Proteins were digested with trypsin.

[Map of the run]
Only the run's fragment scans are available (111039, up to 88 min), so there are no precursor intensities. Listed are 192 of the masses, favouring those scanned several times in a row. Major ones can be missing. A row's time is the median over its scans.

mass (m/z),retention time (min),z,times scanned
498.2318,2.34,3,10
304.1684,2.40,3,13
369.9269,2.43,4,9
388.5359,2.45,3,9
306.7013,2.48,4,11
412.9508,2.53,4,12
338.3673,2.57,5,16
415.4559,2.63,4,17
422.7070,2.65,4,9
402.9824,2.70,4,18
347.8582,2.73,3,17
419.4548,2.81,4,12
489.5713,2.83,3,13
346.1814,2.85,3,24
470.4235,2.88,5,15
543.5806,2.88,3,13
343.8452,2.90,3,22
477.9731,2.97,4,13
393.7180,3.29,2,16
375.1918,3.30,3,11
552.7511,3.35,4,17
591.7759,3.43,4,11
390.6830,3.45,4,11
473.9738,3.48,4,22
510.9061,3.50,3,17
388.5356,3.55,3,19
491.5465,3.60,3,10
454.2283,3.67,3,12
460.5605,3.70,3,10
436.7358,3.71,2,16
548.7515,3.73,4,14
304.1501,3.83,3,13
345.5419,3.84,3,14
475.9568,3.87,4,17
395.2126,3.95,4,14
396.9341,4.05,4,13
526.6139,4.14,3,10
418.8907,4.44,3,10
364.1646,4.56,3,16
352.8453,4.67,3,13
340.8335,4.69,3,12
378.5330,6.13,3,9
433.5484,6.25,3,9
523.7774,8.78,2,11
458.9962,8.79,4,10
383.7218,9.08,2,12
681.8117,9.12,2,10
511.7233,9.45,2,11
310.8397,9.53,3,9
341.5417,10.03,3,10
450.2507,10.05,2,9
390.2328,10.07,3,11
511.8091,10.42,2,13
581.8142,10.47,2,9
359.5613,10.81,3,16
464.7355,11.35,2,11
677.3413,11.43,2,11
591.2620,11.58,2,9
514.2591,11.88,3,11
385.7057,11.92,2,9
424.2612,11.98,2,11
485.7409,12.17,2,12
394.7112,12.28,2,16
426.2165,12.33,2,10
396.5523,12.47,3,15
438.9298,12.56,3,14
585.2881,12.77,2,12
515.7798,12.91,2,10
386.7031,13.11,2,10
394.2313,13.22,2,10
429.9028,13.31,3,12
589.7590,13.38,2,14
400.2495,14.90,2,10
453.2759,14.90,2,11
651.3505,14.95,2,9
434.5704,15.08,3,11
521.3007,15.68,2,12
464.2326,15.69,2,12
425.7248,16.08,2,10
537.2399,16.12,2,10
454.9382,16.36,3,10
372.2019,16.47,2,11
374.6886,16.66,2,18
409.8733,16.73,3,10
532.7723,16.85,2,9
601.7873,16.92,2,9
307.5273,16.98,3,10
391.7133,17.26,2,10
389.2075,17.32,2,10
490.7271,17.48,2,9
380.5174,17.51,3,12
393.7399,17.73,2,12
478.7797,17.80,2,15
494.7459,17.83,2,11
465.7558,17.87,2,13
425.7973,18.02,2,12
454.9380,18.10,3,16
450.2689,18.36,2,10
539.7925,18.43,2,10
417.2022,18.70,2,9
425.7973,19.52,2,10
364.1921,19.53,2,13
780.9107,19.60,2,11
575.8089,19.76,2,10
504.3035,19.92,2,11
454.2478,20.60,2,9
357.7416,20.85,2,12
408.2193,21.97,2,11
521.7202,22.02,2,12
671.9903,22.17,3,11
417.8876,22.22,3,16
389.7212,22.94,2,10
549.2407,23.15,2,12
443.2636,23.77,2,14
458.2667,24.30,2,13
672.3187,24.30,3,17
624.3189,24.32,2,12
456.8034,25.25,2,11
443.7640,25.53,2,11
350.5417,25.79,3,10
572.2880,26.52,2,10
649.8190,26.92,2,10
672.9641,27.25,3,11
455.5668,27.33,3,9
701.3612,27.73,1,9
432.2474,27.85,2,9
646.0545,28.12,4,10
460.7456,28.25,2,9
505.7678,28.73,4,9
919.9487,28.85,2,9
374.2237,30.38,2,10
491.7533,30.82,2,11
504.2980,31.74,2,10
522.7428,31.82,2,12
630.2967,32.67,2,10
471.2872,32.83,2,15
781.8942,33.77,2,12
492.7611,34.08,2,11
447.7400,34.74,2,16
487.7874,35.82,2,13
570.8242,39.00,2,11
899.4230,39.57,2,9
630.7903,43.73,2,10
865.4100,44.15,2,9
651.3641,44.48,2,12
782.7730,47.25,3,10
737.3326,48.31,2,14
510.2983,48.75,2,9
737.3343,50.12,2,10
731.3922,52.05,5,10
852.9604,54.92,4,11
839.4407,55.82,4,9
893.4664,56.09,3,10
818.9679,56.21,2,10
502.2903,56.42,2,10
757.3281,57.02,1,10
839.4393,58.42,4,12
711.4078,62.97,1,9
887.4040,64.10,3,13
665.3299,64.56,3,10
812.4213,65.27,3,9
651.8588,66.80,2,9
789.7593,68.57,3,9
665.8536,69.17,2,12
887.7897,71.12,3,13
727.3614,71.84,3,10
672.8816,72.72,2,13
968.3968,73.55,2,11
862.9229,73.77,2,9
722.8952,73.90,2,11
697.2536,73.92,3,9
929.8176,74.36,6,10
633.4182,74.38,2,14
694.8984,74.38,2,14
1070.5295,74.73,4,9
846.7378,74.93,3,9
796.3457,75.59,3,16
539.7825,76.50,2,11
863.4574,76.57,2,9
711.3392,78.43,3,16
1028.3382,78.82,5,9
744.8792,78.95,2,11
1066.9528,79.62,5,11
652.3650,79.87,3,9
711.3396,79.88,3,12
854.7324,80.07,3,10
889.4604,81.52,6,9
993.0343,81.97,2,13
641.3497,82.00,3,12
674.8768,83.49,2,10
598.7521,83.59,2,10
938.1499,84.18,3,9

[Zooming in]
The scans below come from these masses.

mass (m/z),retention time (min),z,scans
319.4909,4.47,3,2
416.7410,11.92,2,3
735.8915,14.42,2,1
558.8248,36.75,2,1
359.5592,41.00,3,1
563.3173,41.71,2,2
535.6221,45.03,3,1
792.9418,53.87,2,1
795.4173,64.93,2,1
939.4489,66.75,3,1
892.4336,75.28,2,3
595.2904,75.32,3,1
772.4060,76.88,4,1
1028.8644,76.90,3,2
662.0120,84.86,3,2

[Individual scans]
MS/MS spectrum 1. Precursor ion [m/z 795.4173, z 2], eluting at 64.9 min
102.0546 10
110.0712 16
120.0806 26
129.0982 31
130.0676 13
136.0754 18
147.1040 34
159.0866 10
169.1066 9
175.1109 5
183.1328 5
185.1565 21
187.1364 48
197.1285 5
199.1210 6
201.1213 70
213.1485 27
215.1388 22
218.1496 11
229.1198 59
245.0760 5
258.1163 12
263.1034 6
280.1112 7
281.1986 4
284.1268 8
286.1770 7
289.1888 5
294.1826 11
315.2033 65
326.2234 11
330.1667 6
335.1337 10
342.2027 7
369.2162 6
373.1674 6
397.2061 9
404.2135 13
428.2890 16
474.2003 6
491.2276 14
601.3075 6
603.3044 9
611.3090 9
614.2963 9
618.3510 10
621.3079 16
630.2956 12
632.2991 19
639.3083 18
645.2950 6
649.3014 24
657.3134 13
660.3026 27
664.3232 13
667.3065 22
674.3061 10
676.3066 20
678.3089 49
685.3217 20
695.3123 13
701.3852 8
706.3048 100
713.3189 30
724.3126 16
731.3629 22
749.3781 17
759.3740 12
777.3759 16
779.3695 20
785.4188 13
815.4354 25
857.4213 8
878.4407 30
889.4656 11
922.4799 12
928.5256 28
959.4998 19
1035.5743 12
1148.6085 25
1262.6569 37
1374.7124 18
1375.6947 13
Interpreted peaks: {"218.1496": "y(2) +AK", "315.2033": "y(3) +P", "428.2890": "y(4) +L", "815.4354": "y(7) +NSW", "928.5256": "y(8) +I", "1148.6085": "y(10) +GY", "1262.6569": "y(11) +N", "229.1198": "b(2) +DL", "645.2950": "b(6)-NH3", "201.1213": "a(2)", "335.1337": "int NGY", "136.0754": "imm. Y"}
Candidate peptides:
1) DLVNGYINSWLPAK (confident, 99%)

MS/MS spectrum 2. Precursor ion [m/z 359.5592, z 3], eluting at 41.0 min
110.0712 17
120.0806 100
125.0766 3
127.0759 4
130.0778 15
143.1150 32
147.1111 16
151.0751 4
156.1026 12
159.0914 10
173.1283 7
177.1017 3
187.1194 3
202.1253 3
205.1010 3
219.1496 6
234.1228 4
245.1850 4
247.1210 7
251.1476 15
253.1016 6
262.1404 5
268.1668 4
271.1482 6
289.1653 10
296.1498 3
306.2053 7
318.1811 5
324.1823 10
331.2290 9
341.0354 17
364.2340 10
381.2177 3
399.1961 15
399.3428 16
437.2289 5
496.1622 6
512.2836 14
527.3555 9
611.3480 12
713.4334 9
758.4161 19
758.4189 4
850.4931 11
Interpreted peaks: {"147.1111": "y(1) +K", "331.2290": "y(3) +AL", "527.3555": "y(5) +PV", "713.4334": "y(6) +W", "850.4931": "y(7) +H", "364.2340": "b(3) +LIH", "324.1823": "b(5)²⁺ +WP", "268.1668": "int PVA", "437.2289": "int IHW", "110.0712": "imm. H", "159.0914": "imm. W"}
Candidate peptides:
1) LIHWPVALK (confident, 99%)

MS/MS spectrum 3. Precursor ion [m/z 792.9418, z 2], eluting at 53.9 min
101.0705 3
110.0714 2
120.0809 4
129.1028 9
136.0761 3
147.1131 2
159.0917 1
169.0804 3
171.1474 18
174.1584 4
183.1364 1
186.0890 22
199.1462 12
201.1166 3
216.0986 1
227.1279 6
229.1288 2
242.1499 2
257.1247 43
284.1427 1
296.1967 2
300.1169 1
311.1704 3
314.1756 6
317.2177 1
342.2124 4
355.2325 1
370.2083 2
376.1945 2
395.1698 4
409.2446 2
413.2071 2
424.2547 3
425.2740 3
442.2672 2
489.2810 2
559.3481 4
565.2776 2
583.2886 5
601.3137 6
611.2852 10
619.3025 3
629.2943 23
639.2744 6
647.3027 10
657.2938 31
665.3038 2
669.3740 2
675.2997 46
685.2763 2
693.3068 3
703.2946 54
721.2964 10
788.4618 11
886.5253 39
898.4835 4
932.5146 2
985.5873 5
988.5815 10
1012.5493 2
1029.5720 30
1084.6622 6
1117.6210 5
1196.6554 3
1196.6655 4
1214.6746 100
Interpreted peaks: {"376.1945": "y(3) +NSR", "489.2810": "y(4) +I", "788.4618": "y(7) +SVL", "988.5815": "y(9) +TV", "1117.6210": "y(10) +E", "1214.6746": "y(11) +P", "186.0890": "b(2) +AN", "257.1247": "b(3) +A", "370.2083": "b(4) +L", "1196.6655": "y(11)-H2O", "229.1288": "a(3)", "342.2124": "a(4)"}
Candidate peptides:
1) ANALPETVSVLINSR selected as M+1 (confident, 99%)

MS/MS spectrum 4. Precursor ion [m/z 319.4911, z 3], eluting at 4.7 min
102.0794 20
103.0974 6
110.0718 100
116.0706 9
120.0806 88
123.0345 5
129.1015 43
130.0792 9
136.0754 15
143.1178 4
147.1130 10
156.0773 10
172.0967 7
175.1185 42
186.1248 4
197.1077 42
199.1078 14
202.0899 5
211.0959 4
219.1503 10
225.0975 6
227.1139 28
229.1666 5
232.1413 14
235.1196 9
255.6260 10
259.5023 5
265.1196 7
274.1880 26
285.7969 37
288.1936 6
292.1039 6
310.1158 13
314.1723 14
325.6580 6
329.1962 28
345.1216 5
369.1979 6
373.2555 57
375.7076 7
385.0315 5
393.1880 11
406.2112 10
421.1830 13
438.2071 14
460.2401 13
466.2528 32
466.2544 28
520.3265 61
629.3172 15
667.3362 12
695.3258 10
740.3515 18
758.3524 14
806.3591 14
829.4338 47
Interpreted peaks: {"175.1185": "y(1) +R", "232.1413": "y(2) +G", "369.1979": "y(3) +H", "466.2528": "y(4) +P", "629.3172": "y(5) +Y", "758.3524": "y(6) +E", "199.1078": "b(2) +TP", "740.3515": "y(6)-H2O", "110.0718": "imm. H", "136.0754": "imm. Y"}
Candidate peptides:
1) TPEYPHGR (confident, 99%)
Another precursor seems to contribute: KGDHFVVR, 3+, precursor 319.85. Ions: b(2) 186.1248, y(2) 274.1880, y(3) 373.2555, b(4) 438.2071, y(4) 520.3265, y(7) 829.4338

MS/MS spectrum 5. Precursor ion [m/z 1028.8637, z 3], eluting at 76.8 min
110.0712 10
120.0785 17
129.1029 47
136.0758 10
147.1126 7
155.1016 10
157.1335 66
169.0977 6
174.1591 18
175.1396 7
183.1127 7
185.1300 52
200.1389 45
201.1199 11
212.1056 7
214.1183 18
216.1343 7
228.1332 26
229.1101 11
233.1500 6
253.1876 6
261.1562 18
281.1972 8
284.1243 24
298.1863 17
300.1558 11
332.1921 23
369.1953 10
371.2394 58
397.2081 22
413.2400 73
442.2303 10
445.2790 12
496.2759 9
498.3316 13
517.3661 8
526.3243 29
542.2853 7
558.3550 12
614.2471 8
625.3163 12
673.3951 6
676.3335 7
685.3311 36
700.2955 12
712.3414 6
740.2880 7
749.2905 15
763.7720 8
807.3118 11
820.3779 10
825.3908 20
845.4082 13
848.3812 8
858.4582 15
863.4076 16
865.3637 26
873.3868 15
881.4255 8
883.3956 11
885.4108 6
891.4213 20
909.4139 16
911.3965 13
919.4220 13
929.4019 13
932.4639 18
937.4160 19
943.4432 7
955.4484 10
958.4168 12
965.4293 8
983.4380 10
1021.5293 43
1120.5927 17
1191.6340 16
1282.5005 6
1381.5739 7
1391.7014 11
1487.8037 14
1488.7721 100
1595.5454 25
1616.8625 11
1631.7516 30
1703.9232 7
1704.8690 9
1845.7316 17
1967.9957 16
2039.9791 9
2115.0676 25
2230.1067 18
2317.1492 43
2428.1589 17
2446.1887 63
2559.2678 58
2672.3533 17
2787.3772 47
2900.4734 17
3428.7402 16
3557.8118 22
Interpreted peaks: {"147.1126": "y(1) +K", "261.1562": "y(2) +N", "332.1921": "y(3) +A", "445.2790": "y(4) +L", "558.3550": "y(5) +L", "673.3951": "y(6) +D", "858.4582": "y(8) +NA", "1021.5293": "y(9) +Y", "1120.5927": "y(10) +V", "1191.6340": "y(11) +A", "1391.7014": "y(13) +EA", "1488.7721": "y(14) +P", "1616.8625": "y(15) +K", "1703.9232": "y(16) +S", "1967.9957": "y(18) +YT", "2115.0676": "y(19) +F", "2230.1067": "y(20) +D", "2317.1492": "y(21) +S", "2446.1887": "y(22) +E", "2559.2678": "y(23) +L", "2672.3533": "y(24) +L", "2787.3772": "y(25) +D", "2900.4734": "y(26) +I", "185.1300": "b(2) +AI", "413.2400": "b(4) +ID", "526.3243": "b(5) +L", "129.1029": "y(1)-H2O", "2428.1589": "y(22)-H2O", "157.1335": "a(2)", "498.3316": "a(5)", "216.1343": "int SK", "300.1558": "int ADL", "442.2303": "int SKPE", "120.0785": "imm. F", "136.0758": "imm. Y"}
Candidate peptides:
1) AIIDLLESDFYTSKPEAAVYNADLLANK (confident, 99%)

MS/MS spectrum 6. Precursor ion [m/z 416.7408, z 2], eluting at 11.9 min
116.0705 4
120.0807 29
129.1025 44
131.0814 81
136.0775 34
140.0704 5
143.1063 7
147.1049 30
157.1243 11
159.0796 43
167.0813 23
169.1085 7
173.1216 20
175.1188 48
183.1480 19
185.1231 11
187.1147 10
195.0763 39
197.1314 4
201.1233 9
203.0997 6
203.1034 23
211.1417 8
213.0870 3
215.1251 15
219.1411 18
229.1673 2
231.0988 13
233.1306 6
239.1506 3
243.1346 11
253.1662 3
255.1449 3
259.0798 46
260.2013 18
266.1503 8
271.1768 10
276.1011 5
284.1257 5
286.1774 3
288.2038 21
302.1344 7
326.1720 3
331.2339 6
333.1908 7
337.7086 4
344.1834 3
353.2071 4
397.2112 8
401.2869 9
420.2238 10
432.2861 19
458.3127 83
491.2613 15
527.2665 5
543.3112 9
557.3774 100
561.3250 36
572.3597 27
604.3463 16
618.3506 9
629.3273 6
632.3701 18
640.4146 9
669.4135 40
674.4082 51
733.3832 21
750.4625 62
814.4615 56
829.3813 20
Interpreted peaks: {"175.1188": "y(1) +R", "288.2038": "y(2) +L", "401.2869": "y(3) +I", "458.3127": "y(4) +G", "557.3774": "y(5) +V", "276.1011": "b(2) +QM[+15.9949]", "271.1768": "y(2)-NH3", "640.4146": "y(6)-CH4SO", "527.2665": "b(5)-H2O"}
Candidate peptides:
1) QM[+15.9949]VGILR (confident, 98%)

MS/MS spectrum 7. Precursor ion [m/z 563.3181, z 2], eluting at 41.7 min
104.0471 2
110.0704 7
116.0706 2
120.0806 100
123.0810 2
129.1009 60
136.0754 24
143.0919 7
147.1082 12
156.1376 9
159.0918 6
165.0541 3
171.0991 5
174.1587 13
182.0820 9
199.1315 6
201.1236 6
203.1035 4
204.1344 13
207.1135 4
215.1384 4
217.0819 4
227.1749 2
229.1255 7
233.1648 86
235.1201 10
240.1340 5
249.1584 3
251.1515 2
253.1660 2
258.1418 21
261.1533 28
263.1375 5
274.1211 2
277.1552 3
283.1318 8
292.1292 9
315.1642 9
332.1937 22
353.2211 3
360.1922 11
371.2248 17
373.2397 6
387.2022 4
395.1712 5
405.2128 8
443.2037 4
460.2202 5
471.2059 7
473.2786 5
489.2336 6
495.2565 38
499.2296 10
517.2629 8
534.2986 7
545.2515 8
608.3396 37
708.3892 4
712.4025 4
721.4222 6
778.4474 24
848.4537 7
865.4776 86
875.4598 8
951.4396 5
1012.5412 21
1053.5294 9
Interpreted peaks: {"204.1344": "y(2) +GK", "332.1937": "y(3) +Q", "495.2565": "y(4) +Y", "608.3396": "y(5) +L", "721.4222": "y(6) +I", "778.4474": "y(7) +G", "865.4776": "y(8) +S", "1012.5412": "y(9) +F", "405.2128": "b(4)", "129.1009": "y(1)-H2O", "315.1642": "y(3)-NH3", "848.4537": "y(8)-NH3", "387.2022": "b(4)-H2O", "233.1648": "a(2)", "227.1749": "int IL", "249.1584": "int LY-CO", "277.1552": "int LY", "292.1292": "int YQ", "120.0806": "imm. F", "136.0754": "imm. Y"}
Candidate peptides:
1) LFSGILYQGK (confident, 99%)

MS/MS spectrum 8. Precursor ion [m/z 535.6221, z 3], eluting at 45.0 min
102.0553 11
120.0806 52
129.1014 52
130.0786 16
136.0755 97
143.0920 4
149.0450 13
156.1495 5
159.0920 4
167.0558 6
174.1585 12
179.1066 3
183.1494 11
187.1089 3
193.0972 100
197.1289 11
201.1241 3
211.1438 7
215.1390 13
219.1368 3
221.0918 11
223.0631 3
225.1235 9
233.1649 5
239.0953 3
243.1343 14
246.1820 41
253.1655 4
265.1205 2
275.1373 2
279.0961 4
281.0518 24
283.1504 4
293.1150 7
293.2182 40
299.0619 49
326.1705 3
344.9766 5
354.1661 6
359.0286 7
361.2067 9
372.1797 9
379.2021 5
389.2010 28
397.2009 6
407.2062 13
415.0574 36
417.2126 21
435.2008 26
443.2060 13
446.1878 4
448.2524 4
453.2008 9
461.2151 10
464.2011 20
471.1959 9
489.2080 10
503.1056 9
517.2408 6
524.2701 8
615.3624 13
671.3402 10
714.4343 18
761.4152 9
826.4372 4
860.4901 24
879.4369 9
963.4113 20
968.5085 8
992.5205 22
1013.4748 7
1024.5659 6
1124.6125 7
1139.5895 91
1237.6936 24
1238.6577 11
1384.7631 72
Interpreted peaks: {"246.1820": "y(2) +VK", "361.2067": "y(3) +D", "524.2701": "y(4) +Y", "671.3402": "y(5) +F", "968.5085": "y(8) +PTV", "1124.6125": "y(9) +R", "1237.6936": "y(10) +I", "1384.7631": "y(11) +F", "221.0918": "b(2) +GY", "129.1014": "y(1)-H2O", "193.0972": "a(2)", "120.0806": "imm. F", "136.0755": "imm. Y"}
Candidate peptides:
1) GYFIRPTVFYDVK (confident, 99%)

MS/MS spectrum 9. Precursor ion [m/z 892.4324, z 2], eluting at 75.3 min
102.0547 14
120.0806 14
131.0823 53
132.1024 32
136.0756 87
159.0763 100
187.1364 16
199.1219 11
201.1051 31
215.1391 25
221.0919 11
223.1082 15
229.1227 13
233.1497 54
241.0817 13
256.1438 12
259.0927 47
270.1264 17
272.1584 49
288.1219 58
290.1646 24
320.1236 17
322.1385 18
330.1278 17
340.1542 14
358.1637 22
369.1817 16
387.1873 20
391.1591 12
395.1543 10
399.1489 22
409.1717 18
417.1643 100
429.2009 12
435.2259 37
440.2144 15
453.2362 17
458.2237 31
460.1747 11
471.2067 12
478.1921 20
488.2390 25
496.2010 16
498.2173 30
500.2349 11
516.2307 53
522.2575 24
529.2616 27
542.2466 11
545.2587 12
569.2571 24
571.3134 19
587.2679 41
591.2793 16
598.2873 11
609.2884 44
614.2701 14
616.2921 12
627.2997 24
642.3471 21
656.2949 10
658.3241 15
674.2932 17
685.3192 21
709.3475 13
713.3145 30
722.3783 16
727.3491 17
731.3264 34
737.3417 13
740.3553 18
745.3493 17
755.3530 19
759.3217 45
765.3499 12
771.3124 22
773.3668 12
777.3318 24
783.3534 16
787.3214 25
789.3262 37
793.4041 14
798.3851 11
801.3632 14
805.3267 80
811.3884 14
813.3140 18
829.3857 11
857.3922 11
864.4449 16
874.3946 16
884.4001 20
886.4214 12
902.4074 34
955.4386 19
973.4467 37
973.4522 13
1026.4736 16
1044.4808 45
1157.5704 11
Interpreted peaks: {"132.1024": "y(1) +I", "233.1497": "y(2) +T", "453.2362": "y(4) +YG", "627.2997": "y(6) +SS", "159.0763": "b(2) +SA", "288.1219": "b(3) +E", "417.1643": "b(4) +E", "516.2307": "b(5) +V", "587.2679": "b(6) +A", "674.2932": "b(7) +S", "789.3262": "b(8) +D", "902.4074": "b(9) +I", "973.4467": "b(10) +A", "1044.4808": "b(11) +A", "1157.5704": "b(12) +L", "215.1391": "y(2)-H2O", "272.1584": "y(3)-H2O", "435.2259": "y(4)-H2O", "522.2575": "y(5)-H2O", "609.2884": "y(6)-H2O", "722.3783": "y(7)-H2O", "793.4041": "y(8)-H2O", "864.4449": "y(9)-H2O", "399.1489": "b(4)-H2O", "498.2173": "b(5)-H2O", "569.2571": "b(6)-H2O", "656.2949": "b(7)-H2O", "771.3124": "b(8)-H2O", "884.4001": "b(9)-H2O", "955.4386": "b(10)-H2O", "1026.4736": "b(11)-H2O", "131.0823": "a(2)", "488.2390": "a(5)", "221.0919": "int YG", "241.0817": "int EE-H2O", "259.0927": "int EE", "322.1385": "int YGT", "330.1278": "int AEE", "358.1637": "int EEV", "387.1873": "int EVAS", "395.1543": "int SSYG", "409.1717": "int SYGT", "429.2009": "int AEEV", "102.0547": "imm. E", "136.0756": "imm. Y"}
Candidate peptides:
1) SAEEVASDIAALSSYGTI (confident, 99%)

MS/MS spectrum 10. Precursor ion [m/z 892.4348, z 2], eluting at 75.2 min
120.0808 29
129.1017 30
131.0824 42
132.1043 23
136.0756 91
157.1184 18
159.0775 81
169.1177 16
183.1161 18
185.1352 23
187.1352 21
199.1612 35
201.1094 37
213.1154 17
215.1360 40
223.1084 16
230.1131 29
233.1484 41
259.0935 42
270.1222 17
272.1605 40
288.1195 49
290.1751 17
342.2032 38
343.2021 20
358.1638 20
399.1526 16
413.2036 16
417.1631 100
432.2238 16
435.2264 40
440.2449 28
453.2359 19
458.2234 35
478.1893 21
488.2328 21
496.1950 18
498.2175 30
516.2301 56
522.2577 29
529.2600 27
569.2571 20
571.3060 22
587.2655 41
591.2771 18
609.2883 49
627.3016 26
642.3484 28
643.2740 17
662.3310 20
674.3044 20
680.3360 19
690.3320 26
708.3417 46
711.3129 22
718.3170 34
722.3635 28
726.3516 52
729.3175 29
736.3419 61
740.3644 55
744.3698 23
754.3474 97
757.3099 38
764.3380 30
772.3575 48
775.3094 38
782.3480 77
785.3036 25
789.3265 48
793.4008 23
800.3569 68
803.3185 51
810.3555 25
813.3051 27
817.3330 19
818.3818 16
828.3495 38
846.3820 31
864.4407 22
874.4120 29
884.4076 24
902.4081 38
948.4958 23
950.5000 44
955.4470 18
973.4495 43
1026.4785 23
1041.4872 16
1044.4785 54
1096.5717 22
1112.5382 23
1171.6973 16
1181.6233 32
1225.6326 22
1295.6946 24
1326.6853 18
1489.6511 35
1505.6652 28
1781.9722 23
The same precursor as scan 9 and at about the same time. The peaks in common include scan 9's b(8), b(9), b(10), b(11), y(1), y(2), y(4) and y(6).
Interpreted peaks: {"132.1043": "y(1) +I", "233.1484": "y(2) +T", "290.1751": "y(3) +G", "453.2359": "y(4) +Y", "627.3016": "y(6) +SS", "159.0775": "b(2) +SA", "288.1195": "b(3) +E", "417.1631": "b(4) +E", "516.2301": "b(5) +V", "587.2655": "b(6) +A", "674.3044": "b(7) +S", "789.3265": "b(8) +D", "902.4081": "b(9) +I", "973.4495": "b(10) +A", "1044.4785": "b(11) +A", "215.1360": "y(2)-H2O", "272.1605": "y(3)-H2O", "435.2264": "y(4)-H2O", "522.2577": "y(5)-H2O", "609.2883": "y(6)-H2O", "722.3635": "y(7)-H2O", "793.4008": "y(8)-H2O", "864.4407": "y(9)-H2O", "399.1526": "b(4)-H2O", "498.2175": "b(5)-H2O", "569.2571": "b(6)-H2O", "884.4076": "b(9)-H2O", "955.4470": "b(10)-H2O", "1026.4785": "b(11)-H2O", "131.0824": "a(2)", "488.2328": "a(5)", "874.4120": "a(9)", "358.1638": "int EEV", "136.0756": "imm. Y"}
Candidate peptides:
1) SAEEVASDIAALSSYGTI (confident, 99%)

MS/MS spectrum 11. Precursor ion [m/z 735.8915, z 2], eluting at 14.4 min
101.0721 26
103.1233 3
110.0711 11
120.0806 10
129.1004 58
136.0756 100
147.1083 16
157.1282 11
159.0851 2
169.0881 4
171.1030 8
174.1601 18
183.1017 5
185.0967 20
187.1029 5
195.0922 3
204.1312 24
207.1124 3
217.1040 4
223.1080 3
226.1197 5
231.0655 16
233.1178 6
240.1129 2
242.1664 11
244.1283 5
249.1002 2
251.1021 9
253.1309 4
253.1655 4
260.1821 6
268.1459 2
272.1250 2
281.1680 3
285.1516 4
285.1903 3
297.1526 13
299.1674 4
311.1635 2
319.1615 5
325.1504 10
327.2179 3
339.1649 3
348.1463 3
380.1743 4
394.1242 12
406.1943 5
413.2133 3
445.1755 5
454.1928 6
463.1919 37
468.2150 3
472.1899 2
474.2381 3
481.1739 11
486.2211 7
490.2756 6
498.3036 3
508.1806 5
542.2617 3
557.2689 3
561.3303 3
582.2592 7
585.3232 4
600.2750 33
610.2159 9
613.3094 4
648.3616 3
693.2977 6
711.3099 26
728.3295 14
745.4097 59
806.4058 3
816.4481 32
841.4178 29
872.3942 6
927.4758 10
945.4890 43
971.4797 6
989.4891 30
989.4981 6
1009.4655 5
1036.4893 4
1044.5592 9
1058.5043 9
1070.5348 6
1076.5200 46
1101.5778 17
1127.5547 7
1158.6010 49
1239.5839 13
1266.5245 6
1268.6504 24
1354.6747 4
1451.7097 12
Interpreted peaks: {"561.3303": "y(5)", "648.3616": "y(6) +S", "745.4097": "y(7) +P", "816.4481": "y(8) +A", "945.4890": "y(9) +E", "1044.5592": "y(10) +V", "1101.5778": "y(11) +G", "1158.6010": "y(12) +G", "927.4758": "y(9)-H2O", "1268.6504": "y(13)-H2O", "806.4058": "b(9)-NH3", "285.1903": "a(3)", "486.2211": "int PSATE", "101.0721": "imm. Q"}
Candidate peptides:
1) IAQGGVEAPSATEIK (confident, 99%)

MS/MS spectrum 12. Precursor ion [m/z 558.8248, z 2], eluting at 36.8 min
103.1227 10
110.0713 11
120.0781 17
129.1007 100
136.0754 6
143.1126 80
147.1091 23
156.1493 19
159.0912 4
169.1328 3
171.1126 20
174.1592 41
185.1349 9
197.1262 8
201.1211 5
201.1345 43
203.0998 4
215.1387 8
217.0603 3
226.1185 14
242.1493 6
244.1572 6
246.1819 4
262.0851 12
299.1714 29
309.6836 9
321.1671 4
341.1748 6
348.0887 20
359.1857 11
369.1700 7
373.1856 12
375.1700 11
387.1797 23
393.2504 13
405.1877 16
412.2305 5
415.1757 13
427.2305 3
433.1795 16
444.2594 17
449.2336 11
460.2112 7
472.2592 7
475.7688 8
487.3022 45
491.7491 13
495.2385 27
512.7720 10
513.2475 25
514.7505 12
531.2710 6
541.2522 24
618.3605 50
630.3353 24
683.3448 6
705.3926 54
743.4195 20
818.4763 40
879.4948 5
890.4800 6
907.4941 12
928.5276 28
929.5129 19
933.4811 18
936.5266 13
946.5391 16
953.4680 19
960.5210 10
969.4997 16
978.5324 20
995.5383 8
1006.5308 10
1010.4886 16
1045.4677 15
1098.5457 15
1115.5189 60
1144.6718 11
Interpreted peaks: {"246.1819": "y(2) +VK", "393.2504": "y(3) +F", "618.3605": "y(5) +PQ", "309.6836": "y(5)²⁺", "705.3926": "y(6) +S", "818.4763": "y(7) +L", "946.5391": "y(8) +Q", "171.1126": "b(2) +GI", "299.1714": "b(3) +Q", "129.1007": "y(1)-H2O", "928.5276": "y(8)-H2O", "929.5129": "y(8)-NH3", "373.1856": "int PQF"}
Candidate peptides:
1) GIQLSPQFVK (confident, 99%)

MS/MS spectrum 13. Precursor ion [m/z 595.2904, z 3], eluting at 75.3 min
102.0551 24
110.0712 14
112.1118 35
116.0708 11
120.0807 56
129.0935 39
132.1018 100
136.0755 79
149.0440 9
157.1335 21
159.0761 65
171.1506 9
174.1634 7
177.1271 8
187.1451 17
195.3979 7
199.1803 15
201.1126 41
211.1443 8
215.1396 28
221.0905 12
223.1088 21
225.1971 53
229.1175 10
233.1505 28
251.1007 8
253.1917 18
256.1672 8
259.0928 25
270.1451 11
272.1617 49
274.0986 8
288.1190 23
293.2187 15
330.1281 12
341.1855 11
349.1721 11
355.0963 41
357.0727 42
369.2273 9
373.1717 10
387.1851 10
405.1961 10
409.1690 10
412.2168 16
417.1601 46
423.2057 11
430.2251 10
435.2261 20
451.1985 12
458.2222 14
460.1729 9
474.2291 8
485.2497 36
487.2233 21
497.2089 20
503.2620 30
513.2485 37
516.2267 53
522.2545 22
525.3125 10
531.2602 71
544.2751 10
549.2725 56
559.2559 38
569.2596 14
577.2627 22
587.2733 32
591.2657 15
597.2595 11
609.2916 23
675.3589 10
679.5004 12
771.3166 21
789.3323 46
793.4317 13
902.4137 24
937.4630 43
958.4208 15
The same neutral mass as scan 9, in a different charge state and at about the same time. Recurring here: that scan's b(3), b(4), b(5), b(6), b(8), b(9), y(1) and y(2).
Interpreted peaks: {"132.1018": "y(1) +I", "233.1505": "y(2) +T", "159.0761": "b(2) +SA", "288.1190": "b(3) +E", "417.1601": "b(4) +E", "516.2267": "b(5) +V", "587.2733": "b(6) +A", "789.3323": "b(8) +SD", "902.4137": "b(9) +I", "215.1396": "y(2)-H2O", "272.1617": "y(3)-H2O", "435.2261": "y(4)-H2O", "522.2545": "y(5)-H2O", "609.2916": "y(6)-H2O", "569.2596": "b(6)-H2O", "771.3166": "b(8)-H2O", "256.1672": "int IAA", "330.1281": "int AEE", "373.1717": "int VASD", "387.1851": "int EVAS", "409.1690": "int SYGT", "102.0551": "imm. E", "136.0755": "imm. Y"}
Candidate peptides:
1) SAEEVASDIAALSSYGTI (confident, 99%)

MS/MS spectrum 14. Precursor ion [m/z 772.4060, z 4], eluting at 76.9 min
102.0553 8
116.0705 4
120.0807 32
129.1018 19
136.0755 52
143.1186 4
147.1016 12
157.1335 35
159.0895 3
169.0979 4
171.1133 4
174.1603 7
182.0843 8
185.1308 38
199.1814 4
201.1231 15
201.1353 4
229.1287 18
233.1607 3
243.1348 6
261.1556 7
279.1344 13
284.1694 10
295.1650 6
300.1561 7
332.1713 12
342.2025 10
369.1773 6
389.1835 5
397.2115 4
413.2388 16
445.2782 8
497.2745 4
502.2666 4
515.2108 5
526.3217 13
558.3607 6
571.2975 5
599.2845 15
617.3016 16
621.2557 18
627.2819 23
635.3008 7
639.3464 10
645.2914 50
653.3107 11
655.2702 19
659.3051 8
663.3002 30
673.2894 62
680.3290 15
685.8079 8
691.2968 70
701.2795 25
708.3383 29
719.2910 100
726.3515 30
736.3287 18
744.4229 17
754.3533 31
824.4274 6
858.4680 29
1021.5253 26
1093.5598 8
Interpreted peaks: {"261.1556": "y(2) +NK", "445.2782": "y(4) +LA", "558.3607": "y(5) +L", "744.4229": "y(7) +AD", "858.4680": "y(8) +N", "1021.5253": "y(9) +Y", "185.1308": "b(2) +AI", "413.2388": "b(4) +ID", "526.3217": "b(5) +L", "129.1018": "y(1)-H2O", "502.2666": "y(9)-H2O²⁺", "157.1335": "a(2)", "300.1561": "int ADL", "342.2025": "int IID", "369.1773": "int PEAA", "102.0553": "imm. E", "120.0807": "imm. F", "136.0755": "imm. Y"}
Candidate peptides:
1) AIIDLLESDFYTSKPEAAVYNADLLANK selected as M+2 (fairly confident, 90%)

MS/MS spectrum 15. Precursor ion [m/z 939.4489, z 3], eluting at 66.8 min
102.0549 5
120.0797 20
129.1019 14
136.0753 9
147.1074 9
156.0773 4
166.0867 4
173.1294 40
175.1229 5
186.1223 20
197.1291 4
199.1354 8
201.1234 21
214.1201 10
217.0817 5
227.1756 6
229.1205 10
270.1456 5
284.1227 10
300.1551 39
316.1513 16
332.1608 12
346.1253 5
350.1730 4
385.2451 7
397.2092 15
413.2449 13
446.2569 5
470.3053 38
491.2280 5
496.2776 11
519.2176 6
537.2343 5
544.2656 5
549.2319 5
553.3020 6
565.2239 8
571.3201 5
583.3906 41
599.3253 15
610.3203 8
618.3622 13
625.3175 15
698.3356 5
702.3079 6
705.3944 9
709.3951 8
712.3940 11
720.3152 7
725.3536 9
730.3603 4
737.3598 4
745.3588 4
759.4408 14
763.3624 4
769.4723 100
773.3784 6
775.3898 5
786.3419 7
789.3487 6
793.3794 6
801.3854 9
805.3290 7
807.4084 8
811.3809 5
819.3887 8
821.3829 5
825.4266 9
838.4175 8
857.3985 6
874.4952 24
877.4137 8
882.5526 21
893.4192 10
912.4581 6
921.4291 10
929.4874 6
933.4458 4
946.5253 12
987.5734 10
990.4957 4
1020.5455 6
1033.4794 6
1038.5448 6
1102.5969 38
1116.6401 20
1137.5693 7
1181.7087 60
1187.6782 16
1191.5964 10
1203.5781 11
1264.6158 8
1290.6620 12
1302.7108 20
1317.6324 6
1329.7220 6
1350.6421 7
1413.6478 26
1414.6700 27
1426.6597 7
Interpreted peaks: -
Candidate peptides: unassigned

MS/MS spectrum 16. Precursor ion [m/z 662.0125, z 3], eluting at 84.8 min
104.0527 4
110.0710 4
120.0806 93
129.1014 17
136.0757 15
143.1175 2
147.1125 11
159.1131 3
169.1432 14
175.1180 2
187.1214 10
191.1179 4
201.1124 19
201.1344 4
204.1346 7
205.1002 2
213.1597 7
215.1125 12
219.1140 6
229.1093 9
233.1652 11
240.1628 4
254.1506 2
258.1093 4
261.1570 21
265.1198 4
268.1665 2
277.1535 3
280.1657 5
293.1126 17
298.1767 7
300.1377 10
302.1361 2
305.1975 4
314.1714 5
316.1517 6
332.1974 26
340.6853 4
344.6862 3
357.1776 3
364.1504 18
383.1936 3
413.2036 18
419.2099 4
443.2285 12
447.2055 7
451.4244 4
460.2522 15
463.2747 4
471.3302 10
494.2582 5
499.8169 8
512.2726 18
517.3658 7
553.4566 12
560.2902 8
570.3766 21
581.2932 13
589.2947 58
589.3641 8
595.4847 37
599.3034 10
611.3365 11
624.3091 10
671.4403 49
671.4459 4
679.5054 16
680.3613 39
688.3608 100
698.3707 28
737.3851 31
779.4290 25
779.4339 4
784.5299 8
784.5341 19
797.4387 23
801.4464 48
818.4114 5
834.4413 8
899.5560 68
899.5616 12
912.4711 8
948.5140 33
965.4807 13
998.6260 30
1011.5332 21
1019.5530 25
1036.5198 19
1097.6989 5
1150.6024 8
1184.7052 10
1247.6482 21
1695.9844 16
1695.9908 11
Interpreted peaks: {"147.1125": "y(1) +K", "204.1346": "y(2) +G", "261.1570": "y(3) +G", "332.1974": "y(4) +A", "460.2522": "y(5) +Q", "589.2947": "y(6) +E", "688.3608": "y(7) +V", "344.6862": "y(7)²⁺", "801.4464": "y(8) +L", "948.5140": "y(9) +F", "1019.5530": "y(10) +A", "1150.6024": "y(11) +M", "1247.6482": "y(12) +P", "737.3851": "b(6)", "834.4413": "b(7) +P", "965.4807": "b(8) +M", "1036.5198": "b(9) +A", "129.1014": "y(1)-H2O", "443.2285": "y(5)-NH3", "191.1179": "int AF-CO", "213.1597": "int LV", "219.1140": "int AF", "258.1093": "int EQ", "265.1198": "int YE-CO", "277.1535": "int LY", "293.1126": "int YE", "300.1377": "int PMA", "357.1776": "int VEQ", "364.1504": "int YEA", "447.2055": "int AFPM", "560.2902": "int PMAFL", "104.0527": "imm. M", "120.0806": "imm. F", "136.0757": "imm. Y"}
Candidate peptides:
1) LLYEAFPMAFLVEQAGGK (confident, 99%)

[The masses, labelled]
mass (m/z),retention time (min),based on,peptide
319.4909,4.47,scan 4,TPEYPHGR
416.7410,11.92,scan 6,QM[+15.9949]VGILR
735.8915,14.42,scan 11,IAQGGVEAPSATEIK
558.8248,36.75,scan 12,GIQLSPQFVK
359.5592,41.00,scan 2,LIHWPVALK
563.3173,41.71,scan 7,LFSGILYQGK
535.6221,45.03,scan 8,GYFIRPTVFYDVK
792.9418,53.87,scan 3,ANALPETVSVLINSR selected as M+1
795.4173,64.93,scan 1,DLVNGYINSWLPAK
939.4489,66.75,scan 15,no label
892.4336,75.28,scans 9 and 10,SAEEVASDIAALSSYGTI
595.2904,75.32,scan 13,SAEEVASDIAALSSYGTI
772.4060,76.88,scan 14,AIIDLLESDFYTSKPEAAVYNADLLANK selected as M+2
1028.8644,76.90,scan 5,AIIDLLESDFYTSKPEAAVYNADLLANK
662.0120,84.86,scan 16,LLYEAFPMAFLVEQAGGK